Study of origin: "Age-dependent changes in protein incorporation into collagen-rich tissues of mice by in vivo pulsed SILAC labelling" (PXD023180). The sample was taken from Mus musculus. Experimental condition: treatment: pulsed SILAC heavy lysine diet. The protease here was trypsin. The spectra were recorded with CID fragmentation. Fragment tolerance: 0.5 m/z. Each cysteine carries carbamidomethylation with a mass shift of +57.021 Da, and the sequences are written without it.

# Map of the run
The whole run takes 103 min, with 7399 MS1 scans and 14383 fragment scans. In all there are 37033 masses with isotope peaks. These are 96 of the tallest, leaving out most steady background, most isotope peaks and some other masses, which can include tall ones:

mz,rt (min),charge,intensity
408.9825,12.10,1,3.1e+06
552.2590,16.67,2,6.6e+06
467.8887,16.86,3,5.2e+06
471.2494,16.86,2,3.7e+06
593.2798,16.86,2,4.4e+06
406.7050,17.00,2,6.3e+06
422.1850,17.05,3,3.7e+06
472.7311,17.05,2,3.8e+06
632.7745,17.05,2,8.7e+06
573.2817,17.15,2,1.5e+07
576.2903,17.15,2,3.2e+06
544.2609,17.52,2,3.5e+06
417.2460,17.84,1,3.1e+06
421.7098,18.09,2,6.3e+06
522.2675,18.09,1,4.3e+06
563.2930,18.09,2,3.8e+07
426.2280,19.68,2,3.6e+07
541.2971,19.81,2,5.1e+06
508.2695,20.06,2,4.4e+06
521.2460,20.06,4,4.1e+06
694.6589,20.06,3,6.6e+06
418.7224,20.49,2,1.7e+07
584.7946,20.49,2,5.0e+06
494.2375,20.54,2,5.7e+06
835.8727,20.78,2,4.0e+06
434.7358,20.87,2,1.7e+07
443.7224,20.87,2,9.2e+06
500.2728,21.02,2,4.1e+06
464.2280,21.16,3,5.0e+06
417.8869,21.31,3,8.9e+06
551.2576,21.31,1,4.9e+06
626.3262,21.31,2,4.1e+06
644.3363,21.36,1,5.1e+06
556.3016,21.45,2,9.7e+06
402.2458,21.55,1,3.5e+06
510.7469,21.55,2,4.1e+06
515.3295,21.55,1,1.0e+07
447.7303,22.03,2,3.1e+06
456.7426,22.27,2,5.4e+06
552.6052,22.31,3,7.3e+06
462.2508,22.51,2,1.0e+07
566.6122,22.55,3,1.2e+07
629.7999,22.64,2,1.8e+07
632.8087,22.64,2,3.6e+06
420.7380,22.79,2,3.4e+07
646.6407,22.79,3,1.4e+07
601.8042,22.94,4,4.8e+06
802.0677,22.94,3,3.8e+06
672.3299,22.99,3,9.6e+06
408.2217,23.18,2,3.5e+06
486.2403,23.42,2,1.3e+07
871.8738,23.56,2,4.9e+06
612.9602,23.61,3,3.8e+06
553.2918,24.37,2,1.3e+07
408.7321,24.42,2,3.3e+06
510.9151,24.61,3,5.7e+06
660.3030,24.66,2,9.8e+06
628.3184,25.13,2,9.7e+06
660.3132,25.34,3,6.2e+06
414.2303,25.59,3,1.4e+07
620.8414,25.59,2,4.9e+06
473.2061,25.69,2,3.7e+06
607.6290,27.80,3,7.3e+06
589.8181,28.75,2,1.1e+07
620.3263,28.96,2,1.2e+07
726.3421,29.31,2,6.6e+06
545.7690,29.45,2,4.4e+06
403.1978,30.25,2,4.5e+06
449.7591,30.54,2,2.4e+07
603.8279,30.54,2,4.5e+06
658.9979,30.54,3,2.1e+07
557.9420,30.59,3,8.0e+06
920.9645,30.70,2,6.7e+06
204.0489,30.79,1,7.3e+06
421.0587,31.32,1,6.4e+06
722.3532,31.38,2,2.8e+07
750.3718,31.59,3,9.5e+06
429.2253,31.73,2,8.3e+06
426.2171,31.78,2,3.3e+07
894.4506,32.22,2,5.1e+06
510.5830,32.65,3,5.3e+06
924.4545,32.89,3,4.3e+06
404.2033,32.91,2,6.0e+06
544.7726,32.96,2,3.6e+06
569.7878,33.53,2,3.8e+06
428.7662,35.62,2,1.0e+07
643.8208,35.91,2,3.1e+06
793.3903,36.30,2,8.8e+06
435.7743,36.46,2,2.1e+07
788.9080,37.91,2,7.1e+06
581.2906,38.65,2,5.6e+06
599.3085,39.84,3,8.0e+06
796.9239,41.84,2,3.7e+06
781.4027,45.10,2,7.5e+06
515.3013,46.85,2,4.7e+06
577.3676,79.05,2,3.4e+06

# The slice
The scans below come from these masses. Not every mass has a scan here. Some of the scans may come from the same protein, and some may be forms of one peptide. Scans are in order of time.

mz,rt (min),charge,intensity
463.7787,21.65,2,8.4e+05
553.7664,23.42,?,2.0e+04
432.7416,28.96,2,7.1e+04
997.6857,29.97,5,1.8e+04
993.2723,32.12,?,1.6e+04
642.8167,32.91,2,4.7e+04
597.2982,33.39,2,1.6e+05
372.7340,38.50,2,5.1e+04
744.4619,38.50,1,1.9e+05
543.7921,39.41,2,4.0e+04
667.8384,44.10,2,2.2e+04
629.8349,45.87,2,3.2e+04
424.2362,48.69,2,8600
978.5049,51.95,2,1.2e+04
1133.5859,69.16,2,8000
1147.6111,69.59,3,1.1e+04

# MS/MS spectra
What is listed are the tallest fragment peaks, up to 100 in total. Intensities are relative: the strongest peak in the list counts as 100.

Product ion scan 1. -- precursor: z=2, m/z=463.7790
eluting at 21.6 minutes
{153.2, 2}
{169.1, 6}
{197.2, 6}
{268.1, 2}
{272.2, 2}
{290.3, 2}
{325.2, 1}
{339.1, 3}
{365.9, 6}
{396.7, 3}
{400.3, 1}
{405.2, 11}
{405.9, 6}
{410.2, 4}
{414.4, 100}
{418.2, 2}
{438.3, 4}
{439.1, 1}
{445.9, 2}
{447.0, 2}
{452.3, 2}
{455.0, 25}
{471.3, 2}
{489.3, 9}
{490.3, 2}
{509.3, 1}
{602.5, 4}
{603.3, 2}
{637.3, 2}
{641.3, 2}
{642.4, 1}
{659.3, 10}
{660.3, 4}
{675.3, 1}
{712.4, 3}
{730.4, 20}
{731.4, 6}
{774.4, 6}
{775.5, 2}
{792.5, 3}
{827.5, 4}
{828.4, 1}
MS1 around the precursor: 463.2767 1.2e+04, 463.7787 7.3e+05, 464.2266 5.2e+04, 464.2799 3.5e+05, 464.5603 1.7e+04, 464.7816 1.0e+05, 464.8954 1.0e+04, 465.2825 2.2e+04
Explained peaks: y1 153.2, a2 169.1, b2 197.2, b3 268.1, y2 290.3, b4 325.2, y7++ 365.9, y8++ 414.4, y3 418.2, b5 438.3, b5 iso1 439.1, precursor-H2O++ 455.0, y4 489.3, y4 iso1 490.3, b6 509.3, y5 602.5, y5 iso1 603.3, b7 637.3, y6-H2O 641.3, y6 659.3, y6 iso1 660.3, y7-H2O 712.4, y7 730.4, y7 iso1 731.4, b8 774.4, b8 iso1 775.5, y8 827.5, y8 iso1 828.4
Leading candidate: VPAGLAQHK(+6.02)
How sure: 99%
Protein: Decorin (Dcn, P28654)

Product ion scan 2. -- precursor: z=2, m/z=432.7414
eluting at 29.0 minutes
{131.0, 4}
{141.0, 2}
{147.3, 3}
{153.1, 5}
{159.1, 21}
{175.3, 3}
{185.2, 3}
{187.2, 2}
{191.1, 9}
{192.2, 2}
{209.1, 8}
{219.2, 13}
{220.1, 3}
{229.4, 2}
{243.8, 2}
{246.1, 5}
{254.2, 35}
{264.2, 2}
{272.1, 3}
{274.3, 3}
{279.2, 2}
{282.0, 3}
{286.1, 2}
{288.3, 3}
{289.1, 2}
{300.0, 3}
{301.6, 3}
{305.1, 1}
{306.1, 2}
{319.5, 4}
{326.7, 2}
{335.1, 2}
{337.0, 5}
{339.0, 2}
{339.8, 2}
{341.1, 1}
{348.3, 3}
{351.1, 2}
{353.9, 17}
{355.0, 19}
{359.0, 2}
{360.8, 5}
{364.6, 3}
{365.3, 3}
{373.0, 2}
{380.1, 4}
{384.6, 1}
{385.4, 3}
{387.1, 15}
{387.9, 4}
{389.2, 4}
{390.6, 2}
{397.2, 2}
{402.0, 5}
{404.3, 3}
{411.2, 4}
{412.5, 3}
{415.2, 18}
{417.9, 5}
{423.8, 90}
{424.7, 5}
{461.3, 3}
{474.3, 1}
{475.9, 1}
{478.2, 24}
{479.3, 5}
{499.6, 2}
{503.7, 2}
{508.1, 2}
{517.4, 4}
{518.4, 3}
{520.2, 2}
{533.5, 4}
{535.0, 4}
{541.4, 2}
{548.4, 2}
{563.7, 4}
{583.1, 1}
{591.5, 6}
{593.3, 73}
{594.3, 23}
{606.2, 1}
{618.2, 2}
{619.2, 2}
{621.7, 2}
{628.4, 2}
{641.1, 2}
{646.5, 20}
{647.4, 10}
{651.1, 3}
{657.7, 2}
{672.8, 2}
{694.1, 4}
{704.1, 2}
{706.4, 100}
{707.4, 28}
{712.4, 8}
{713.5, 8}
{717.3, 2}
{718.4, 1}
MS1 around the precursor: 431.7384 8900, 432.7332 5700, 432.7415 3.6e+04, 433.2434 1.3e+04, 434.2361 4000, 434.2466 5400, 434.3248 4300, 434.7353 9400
Explained peaks: a2 131.0, b2-H2O 141.0, y1 153.1, b2 159.1, b3-H2O 254.2, b3 272.1, y2 282.0, y6++ 353.9, b4 387.1, b4 iso1 387.9, precursor-H2O++ 423.8, y4-NH3 461.3, y4 478.2, y4 iso1 479.3, y5 593.3, y5 iso1 594.3, y6 706.4, y6 iso1 707.4, b7 712.4
Leading candidate: GTLDPVEK(+6.02)
How sure: 99%
Protein: Heat shock cognate 71 kDa protein (Hspa8, P63017)

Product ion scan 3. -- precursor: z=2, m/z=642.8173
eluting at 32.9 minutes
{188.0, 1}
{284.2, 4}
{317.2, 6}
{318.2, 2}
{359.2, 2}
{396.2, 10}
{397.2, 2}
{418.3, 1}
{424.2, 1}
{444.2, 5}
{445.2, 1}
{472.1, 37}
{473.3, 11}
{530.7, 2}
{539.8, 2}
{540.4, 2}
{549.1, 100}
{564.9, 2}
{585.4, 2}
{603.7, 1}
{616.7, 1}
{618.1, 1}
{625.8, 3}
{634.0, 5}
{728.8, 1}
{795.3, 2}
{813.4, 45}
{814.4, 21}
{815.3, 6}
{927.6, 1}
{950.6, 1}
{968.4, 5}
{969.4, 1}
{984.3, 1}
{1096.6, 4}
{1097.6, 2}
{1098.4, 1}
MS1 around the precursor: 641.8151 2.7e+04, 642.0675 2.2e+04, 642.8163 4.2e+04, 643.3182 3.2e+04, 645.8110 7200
Explained peaks: b3-H2O 284.2, y2-H2O 317.2, b4 359.2, b5 472.1, b5 iso1 473.3, y9-H2O++ 539.8, y9++ 549.1, b6 585.4, precursor-H2O++ 634.0, y6 813.4, y6 iso1 814.4, b9 950.6, y9 1096.6, y9 iso1 1097.6
Leading candidate: TSIGLLYSDCR
How sure: 70%
Runners-up: something unlisted (30%)
Protein: Mucin 16 (Muc16, A0A140LI05), if the peptide is right

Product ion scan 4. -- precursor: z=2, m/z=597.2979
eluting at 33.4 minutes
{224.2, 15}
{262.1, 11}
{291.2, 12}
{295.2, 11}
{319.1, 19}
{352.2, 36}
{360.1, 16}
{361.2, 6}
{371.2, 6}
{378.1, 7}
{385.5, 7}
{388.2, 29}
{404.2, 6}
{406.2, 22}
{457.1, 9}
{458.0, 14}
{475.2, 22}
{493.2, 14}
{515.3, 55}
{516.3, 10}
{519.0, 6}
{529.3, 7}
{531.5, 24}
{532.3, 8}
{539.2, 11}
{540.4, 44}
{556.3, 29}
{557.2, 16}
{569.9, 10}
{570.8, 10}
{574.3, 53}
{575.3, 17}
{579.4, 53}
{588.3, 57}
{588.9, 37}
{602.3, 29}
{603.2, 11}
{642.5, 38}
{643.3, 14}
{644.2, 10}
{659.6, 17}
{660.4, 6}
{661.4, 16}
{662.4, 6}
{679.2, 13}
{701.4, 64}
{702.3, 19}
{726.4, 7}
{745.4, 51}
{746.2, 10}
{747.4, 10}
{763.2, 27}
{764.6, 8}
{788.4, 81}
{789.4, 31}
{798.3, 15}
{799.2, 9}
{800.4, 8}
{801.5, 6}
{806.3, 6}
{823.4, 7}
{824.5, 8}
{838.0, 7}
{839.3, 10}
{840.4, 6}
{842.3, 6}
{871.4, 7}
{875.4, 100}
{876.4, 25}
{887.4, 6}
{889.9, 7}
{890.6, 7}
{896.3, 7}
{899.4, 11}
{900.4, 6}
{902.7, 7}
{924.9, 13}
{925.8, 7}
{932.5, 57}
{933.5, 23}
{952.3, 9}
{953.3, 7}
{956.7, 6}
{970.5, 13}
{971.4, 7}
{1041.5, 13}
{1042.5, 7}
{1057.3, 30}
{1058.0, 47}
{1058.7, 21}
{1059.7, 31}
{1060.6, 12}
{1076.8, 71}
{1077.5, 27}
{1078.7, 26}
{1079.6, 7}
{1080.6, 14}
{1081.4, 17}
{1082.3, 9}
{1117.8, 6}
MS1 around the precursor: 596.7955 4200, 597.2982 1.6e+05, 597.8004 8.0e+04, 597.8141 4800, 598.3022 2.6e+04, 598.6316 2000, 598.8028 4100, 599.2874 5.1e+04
Explained peaks: y2 224.2, b3 262.1, a4 291.2, y3 295.2, b4 319.1, y4 352.2, a5 378.1, b5-H2O 388.2, b5 406.2, b6-H2O 475.2, b6 493.2, y5 515.3, y5 iso1 516.3, y11++ 540.4, b7-H2O 574.3, b7-H2O iso1 575.3, precursor-H2O++ 588.3, y6 602.3, y6 iso1 603.2, b8-H2O 661.4, b8-H2O iso1 662.4, b8 679.2, y7 701.4, y7 iso1 702.3, y8 788.4, y8 iso1 789.4, b9-H2O 824.5, b9 842.3, a10 871.4, y9 875.4, y9 iso1 876.4, b10 899.4, b10 iso1 900.4, y10 932.5, y10 iso1 933.5, b11-H2O 952.3, b11-H2O iso1 953.3, b11 970.5, b11 iso1 971.4, b12 1041.5, b12 iso1 1042.5
Leading candidate: GGFGSSVSYGAAK(+6.02)
How sure: 99%
Protein: Keratin, type II cytoskeletal 79 (Krt79, Q8VED5) (or a close relative)

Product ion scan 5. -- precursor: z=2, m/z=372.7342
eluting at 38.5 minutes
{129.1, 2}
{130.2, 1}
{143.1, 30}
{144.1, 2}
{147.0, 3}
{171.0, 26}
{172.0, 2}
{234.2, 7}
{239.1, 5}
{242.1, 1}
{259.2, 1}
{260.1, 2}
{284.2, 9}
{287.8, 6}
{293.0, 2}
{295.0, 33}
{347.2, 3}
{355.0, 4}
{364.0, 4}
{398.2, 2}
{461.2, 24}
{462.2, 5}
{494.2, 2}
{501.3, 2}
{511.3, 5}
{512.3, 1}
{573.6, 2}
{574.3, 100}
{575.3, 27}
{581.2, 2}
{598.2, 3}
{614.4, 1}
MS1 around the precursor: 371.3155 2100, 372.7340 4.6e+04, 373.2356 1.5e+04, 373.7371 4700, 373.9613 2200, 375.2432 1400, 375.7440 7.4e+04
Explained peaks: y1-H2O 129.1, a2 143.1, y1 147.0, b2 171.0, y2 234.2, b3 284.2, y5++ 287.8, y3 347.2, b4 398.2, y4 461.2, y4 iso1 462.2, b5-NH3 494.2, b5 511.3, b5 iso1 512.3, y5 574.3, y5 iso1 575.3, b6-NH3 581.2, b6 598.2
Leading candidate: GLINLSK
How sure: 95%
Protein: Decorin (Dcn, P28654)

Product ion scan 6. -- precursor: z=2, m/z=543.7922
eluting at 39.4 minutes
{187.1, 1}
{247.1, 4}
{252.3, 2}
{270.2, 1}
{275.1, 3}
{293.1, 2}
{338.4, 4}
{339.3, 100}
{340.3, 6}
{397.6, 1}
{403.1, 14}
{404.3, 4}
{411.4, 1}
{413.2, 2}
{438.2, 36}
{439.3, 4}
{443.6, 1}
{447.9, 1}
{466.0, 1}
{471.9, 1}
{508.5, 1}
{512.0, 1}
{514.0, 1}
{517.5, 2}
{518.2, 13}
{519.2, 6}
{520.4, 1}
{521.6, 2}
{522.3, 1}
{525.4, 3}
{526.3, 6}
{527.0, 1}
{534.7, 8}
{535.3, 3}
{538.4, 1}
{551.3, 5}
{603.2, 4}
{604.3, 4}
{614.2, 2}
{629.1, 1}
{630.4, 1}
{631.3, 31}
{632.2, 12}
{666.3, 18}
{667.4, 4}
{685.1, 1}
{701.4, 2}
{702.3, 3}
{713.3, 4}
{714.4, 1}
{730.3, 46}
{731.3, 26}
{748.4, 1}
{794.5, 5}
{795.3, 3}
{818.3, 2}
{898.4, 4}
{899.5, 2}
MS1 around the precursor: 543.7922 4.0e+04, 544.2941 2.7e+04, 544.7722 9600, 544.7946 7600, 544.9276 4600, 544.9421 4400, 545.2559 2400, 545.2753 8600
Explained peaks: b2-H2O 275.1, y3 339.3, b3-H2O 403.1, b3-H2O iso1 404.3, y4 438.2, y4 iso1 439.3, b4-H2O 518.2, precursor-H2O++ 534.7, y5 551.3, b5-H2O 631.3, y6 666.3, y6 iso1 667.4, b6-H2O 730.3, y7 794.5
Leading candidate: EYQDLVSVK(+6.02)
How sure: 99%
Protein: Keratin, type II cytoskeletal 79 (Krt79, Q8VED5) (or a close relative)

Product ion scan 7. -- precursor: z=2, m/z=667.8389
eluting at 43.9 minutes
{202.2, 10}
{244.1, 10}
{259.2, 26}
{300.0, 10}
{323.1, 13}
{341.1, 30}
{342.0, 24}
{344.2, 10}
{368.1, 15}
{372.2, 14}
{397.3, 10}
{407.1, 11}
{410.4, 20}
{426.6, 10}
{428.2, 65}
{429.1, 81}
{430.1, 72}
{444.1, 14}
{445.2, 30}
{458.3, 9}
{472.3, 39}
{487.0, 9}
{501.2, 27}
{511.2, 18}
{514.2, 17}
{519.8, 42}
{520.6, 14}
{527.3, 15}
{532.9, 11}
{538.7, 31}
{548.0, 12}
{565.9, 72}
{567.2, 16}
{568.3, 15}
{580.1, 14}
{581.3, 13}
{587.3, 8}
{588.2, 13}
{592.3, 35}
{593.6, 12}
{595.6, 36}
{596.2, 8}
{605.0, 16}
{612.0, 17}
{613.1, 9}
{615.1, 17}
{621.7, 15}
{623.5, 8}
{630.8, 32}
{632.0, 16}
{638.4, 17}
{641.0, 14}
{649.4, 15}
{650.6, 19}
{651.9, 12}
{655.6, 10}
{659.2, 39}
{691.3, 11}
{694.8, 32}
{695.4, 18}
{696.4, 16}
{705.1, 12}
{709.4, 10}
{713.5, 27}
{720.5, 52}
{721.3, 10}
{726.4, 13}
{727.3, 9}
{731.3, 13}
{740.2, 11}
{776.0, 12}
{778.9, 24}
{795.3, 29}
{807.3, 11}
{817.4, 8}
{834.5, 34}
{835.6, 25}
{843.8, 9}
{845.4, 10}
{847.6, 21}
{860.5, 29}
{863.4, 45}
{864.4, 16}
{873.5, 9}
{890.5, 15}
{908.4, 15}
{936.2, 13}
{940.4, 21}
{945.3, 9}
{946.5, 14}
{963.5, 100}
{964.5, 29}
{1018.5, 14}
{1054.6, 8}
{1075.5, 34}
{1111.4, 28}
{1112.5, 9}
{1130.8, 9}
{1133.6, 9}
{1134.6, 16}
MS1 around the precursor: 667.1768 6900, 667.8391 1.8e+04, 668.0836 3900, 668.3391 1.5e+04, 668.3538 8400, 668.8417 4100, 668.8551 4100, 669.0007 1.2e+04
Explained peaks: b2 202.2, b3 259.2, a4 344.2, b4 372.2, y4 445.2, b5 501.2, y10++ 538.7, y5 592.3, precursor-H2O++ 659.2, y7 720.5, y7 iso1 721.3, b8-NH3 726.4, y8 834.5, b9 890.5, y9 963.5, y9 iso1 964.5, b10 1018.5, b11 1075.5, y11 1133.6
Leading candidate: NSGIENGAFQGLK
How sure: 99%
Protein: Decorin (Dcn, P28654)

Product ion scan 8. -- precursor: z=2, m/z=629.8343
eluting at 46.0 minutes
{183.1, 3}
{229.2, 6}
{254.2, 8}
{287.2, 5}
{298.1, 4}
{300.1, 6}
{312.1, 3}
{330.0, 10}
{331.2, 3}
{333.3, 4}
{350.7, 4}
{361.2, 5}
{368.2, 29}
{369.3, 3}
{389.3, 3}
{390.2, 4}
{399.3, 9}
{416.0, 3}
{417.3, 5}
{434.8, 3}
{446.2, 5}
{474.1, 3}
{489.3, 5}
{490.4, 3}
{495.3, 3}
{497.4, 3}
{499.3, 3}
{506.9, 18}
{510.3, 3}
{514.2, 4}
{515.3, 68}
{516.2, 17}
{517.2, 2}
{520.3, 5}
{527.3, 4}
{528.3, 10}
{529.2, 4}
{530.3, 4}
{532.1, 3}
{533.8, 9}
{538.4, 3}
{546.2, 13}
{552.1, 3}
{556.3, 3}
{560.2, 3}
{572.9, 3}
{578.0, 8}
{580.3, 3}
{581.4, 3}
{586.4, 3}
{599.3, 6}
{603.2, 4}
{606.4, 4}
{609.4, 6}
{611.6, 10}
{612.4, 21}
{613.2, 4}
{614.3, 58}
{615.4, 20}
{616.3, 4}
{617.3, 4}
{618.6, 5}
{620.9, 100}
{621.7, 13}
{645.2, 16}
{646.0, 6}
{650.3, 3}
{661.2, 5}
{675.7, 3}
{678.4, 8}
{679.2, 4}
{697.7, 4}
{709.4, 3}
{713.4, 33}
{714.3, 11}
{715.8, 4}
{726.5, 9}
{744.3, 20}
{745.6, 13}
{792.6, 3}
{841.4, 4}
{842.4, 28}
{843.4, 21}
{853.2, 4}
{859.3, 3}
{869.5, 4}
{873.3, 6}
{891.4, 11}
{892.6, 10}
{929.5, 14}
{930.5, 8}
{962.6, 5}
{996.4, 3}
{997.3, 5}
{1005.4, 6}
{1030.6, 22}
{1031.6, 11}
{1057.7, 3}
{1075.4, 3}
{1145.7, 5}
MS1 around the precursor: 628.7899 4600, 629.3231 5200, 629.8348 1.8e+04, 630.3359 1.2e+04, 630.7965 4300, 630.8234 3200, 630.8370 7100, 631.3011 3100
Explained peaks: b2 229.2, y2 254.2, b3-H2O 312.1, b3 330.0, y3 368.2, y3 iso1 369.3, b4-H2O 399.3, b4 417.3, y9-H2O++ 506.9, y4 515.3, y4 iso1 516.2, b5 546.2, y5 614.3, y5 iso1 615.4, precursor-H2O++ 620.9, b6 645.2, y6 713.4, y6 iso1 714.3, b7 744.3, y7 842.4, b8 891.4, y8 929.5, y8 iso1 930.5, b9 1005.4, y9 1030.6, y9 iso1 1031.6
Leading candidate: LDTSEVVFNTK(+6.02)
How sure: 99%
Protein: Galectin (Lgals7, Q9CRB1)

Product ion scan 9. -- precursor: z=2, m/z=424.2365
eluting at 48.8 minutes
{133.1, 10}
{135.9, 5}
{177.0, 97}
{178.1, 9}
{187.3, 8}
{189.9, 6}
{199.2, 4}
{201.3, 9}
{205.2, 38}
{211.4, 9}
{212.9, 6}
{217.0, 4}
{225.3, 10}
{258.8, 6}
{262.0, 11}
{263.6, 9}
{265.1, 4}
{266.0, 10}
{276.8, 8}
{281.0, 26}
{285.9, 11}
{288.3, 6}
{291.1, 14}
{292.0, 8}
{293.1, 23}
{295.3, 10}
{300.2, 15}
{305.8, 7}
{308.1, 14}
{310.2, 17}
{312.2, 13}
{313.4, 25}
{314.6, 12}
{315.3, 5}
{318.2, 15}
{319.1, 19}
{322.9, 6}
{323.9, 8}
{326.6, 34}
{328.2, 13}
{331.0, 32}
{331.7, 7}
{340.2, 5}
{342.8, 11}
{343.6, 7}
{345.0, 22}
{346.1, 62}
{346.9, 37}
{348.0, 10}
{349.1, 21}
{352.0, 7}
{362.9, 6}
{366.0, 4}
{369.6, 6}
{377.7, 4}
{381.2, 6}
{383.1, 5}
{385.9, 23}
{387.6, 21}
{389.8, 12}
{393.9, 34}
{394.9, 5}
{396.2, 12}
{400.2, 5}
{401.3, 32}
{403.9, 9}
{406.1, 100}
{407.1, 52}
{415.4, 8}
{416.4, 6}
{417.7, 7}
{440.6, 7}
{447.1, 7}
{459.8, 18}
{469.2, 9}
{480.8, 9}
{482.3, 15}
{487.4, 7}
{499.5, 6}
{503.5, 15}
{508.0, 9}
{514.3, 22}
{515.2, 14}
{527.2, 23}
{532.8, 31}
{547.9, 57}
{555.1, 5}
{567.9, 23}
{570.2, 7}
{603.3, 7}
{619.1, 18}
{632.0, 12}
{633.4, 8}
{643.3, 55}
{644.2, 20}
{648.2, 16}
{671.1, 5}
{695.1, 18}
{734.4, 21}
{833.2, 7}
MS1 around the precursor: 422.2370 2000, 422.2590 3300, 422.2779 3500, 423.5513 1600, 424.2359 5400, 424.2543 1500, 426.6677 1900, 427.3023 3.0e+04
Explained peaks: a2 177.0, b2 205.2, y2 300.2, y3-H2O 383.1, y3 401.3, b4 447.1, y4 514.3, y5 643.3, y5 iso1 644.2, b6 695.1
Leading candidate: GFELTFK(+6.02)
How sure: 99%
Protein: Dolichyl-diphosphooligosaccharide--protein glycosyltransferase 48 kDa subunit (Ddost, O54734)

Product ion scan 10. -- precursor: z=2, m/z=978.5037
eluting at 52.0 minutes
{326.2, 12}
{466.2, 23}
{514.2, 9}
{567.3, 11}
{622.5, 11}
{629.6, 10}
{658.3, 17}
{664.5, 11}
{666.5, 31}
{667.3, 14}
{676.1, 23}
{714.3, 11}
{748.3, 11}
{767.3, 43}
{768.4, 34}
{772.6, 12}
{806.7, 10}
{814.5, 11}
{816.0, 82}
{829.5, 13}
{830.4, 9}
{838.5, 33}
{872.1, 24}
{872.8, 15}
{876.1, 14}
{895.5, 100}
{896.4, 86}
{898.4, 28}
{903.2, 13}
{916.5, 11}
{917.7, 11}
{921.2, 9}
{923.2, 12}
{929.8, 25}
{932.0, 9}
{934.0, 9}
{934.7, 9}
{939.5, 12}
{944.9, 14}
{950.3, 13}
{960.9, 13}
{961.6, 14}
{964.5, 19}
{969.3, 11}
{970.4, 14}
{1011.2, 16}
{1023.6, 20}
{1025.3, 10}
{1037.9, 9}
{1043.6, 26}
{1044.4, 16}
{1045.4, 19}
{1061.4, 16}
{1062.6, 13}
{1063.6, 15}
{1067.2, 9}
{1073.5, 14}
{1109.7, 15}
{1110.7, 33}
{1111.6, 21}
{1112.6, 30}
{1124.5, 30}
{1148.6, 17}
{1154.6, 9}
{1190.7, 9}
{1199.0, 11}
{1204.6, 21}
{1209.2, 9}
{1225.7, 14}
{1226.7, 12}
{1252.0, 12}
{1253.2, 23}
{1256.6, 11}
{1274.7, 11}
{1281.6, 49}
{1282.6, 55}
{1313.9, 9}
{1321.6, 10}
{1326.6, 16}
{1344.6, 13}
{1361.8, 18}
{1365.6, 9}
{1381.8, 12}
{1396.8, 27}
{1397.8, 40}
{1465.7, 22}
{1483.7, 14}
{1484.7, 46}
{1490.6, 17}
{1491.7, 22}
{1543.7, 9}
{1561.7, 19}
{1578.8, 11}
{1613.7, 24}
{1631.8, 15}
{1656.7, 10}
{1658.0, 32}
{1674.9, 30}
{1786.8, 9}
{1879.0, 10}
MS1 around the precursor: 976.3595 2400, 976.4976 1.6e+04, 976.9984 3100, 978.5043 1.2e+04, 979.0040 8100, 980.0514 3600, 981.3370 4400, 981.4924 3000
Explained peaks: b3 326.2, y4 466.2, y6 666.5, b7-H2O 714.3, y7 767.3, y16++ 816.0, b8-NH3 829.5, b8-NH3 iso1 830.4, y8 838.5, y9 895.5, b9-NH3 916.5, y10 1023.6, b10-H2O 1043.6, b10-H2O iso1 1044.4, b10 1061.4, y11 1110.7, y11 iso1 1111.6, y13 1281.6, b14-NH3 1344.6, b14 1361.8, y14 1396.8, y15-H2O 1465.7, y15 1483.7, b15 1490.6, b16-H2O 1543.7, b16 1561.7, b17-H2O 1656.7, b17 1674.9, b18-NH3 1786.8
Leading candidate: VLLFSDGNSQGATAEAIEK(+6.02)
How sure: 99%
Protein: Collagen alpha-1(VI) chain (Col6a1, Q04857)

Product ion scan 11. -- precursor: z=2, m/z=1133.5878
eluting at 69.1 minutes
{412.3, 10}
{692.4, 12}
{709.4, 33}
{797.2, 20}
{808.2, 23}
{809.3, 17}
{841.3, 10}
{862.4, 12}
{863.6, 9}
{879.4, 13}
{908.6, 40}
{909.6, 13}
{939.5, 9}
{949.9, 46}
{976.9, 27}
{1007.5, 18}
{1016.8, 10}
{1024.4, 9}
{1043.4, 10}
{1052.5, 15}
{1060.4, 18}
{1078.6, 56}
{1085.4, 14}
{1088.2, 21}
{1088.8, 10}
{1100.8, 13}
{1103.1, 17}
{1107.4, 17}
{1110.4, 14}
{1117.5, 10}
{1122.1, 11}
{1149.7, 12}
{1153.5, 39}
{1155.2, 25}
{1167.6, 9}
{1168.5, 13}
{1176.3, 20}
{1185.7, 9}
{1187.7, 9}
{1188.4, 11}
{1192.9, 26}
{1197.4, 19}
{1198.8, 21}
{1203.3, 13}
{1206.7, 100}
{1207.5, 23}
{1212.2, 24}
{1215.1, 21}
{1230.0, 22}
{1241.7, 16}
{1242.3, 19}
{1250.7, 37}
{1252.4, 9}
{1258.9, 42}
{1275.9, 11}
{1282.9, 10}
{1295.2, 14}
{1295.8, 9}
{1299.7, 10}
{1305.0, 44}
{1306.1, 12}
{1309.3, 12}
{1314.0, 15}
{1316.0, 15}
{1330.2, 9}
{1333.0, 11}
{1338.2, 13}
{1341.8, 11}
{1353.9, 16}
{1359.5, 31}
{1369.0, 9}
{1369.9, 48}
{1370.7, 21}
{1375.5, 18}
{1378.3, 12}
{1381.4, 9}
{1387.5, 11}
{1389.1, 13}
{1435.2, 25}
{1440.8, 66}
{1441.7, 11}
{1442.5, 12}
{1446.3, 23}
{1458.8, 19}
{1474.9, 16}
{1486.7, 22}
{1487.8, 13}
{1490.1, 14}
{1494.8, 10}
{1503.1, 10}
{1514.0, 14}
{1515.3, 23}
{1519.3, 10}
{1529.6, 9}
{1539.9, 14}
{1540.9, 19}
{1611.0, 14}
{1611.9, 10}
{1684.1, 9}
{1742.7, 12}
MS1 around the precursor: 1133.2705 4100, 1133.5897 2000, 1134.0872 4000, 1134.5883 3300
Explained peaks: y4 or b4 412.3, y7-NH3 692.4, y7 709.4, b9-H2O 879.4, y9 908.6, y9 iso1 909.6, y10 1007.5, b10-NH3 1043.4, b10 1060.4, y11 1078.6, b11 1117.5, y12 1149.7, b12 1188.4, y13 1206.7, y13 iso1 1207.5, y14 1369.9, y14 iso1 1370.7, y15 1440.8, y15 iso1 1441.7, b15 1486.7, b15 iso1 1487.8, y16 1539.9
Leading candidate: SINPDEAVAYGAAVQAAILSGDK(+6.02)
How sure: 99%
Protein: Heat shock cognate 71 kDa protein (Hspa8, P63017)

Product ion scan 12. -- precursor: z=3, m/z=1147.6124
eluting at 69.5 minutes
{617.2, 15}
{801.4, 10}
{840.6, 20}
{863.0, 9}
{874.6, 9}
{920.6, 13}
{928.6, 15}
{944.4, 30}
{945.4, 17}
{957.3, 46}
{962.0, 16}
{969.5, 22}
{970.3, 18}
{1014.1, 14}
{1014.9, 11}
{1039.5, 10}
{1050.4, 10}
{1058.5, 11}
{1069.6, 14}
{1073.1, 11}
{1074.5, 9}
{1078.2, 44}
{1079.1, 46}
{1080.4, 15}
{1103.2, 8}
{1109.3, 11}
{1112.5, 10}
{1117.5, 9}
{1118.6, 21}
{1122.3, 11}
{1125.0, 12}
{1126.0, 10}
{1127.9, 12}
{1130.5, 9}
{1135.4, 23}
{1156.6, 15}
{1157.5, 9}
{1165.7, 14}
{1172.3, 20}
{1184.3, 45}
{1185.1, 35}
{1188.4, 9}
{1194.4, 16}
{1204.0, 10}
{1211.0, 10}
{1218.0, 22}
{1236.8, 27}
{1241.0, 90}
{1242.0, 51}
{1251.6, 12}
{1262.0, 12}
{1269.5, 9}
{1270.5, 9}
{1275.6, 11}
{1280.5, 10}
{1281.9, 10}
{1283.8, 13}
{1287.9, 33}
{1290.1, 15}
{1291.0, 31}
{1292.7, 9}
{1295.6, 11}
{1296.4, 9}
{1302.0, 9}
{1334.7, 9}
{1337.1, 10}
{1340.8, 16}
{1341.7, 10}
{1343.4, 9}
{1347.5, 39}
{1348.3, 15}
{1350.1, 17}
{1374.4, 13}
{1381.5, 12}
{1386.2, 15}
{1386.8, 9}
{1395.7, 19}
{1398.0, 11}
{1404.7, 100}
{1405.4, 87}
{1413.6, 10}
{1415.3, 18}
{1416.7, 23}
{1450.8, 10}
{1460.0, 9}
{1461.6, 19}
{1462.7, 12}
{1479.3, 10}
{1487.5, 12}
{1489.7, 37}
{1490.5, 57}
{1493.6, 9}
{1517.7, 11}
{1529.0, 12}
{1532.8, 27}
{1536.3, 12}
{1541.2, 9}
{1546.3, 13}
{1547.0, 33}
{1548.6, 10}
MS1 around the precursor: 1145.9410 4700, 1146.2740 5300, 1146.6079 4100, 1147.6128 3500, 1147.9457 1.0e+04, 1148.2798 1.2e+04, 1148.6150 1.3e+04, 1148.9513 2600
Explained peaks: y8 840.6, y18++ 928.6, y19++ 957.3, y9 969.5, b10 1074.5, y21++ 1078.2, y23++ 1184.3, b24++ 1236.8, y24++ 1241.0, y13 1340.8, y13 iso1 1341.7, y26++ 1347.5, b27++ 1386.8, y27++ 1404.7, y29++ 1489.7, y30++ 1546.3
Leading candidate: SDFNGLNNVLVIELGGNPLK(+6.02)NSGIENGAFQGLK(+6.02)
How sure: 90%
Protein: Decorin (Dcn, P28654)

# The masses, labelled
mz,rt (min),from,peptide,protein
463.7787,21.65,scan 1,VPAGLAQHK(+6.02),Dcn
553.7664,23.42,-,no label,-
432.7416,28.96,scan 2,GTLDPVEK(+6.02),Hspa8
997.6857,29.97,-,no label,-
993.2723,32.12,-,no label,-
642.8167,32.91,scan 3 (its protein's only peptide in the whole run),TSIGLLYSDCR (uncertain),"Muc16, if the peptide is right (rests on one peptide)"
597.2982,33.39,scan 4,GGFGSSVSYGAAK(+6.02),Krt79 (or a close relative)
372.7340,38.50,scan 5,GLINLSK,Dcn
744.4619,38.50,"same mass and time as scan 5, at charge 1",GLINLSK,Dcn
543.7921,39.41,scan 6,EYQDLVSVK(+6.02),Krt79 (or a close relative)
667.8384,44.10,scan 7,NSGIENGAFQGLK,Dcn
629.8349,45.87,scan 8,LDTSEVVFNTK(+6.02),Lgals7
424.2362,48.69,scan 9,GFELTFK(+6.02),Ddost
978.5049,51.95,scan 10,VLLFSDGNSQGATAEAIEK(+6.02),Col6a1
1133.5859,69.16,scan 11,SINPDEAVAYGAAVQAAILSGDK(+6.02),Hspa8
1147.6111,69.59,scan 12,SDFNGLNNVLVIELGGNPLK(+6.02)NSGIENGAFQGLK(+6.02),Dcn

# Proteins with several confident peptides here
- Scans 1, 5, 7 and 12: 4 peptides of Decorin (Dcn, P28654). These scans cover residues 163-195, 238-244 and 279-287 of its 354 residues.
- Scans 2 and 11: 2 peptides of Heat shock cognate 71 kDa protein (Hspa8, P63017). These scans cover residues 312-319 and 362-384 of its 646 residues.
- Scans 4 and 6: 2 peptides of Keratin, type II cytoskeletal 79 (Krt79, Q8VED5). These scans cover residues 424-432 and 495-507 of its 531 residues.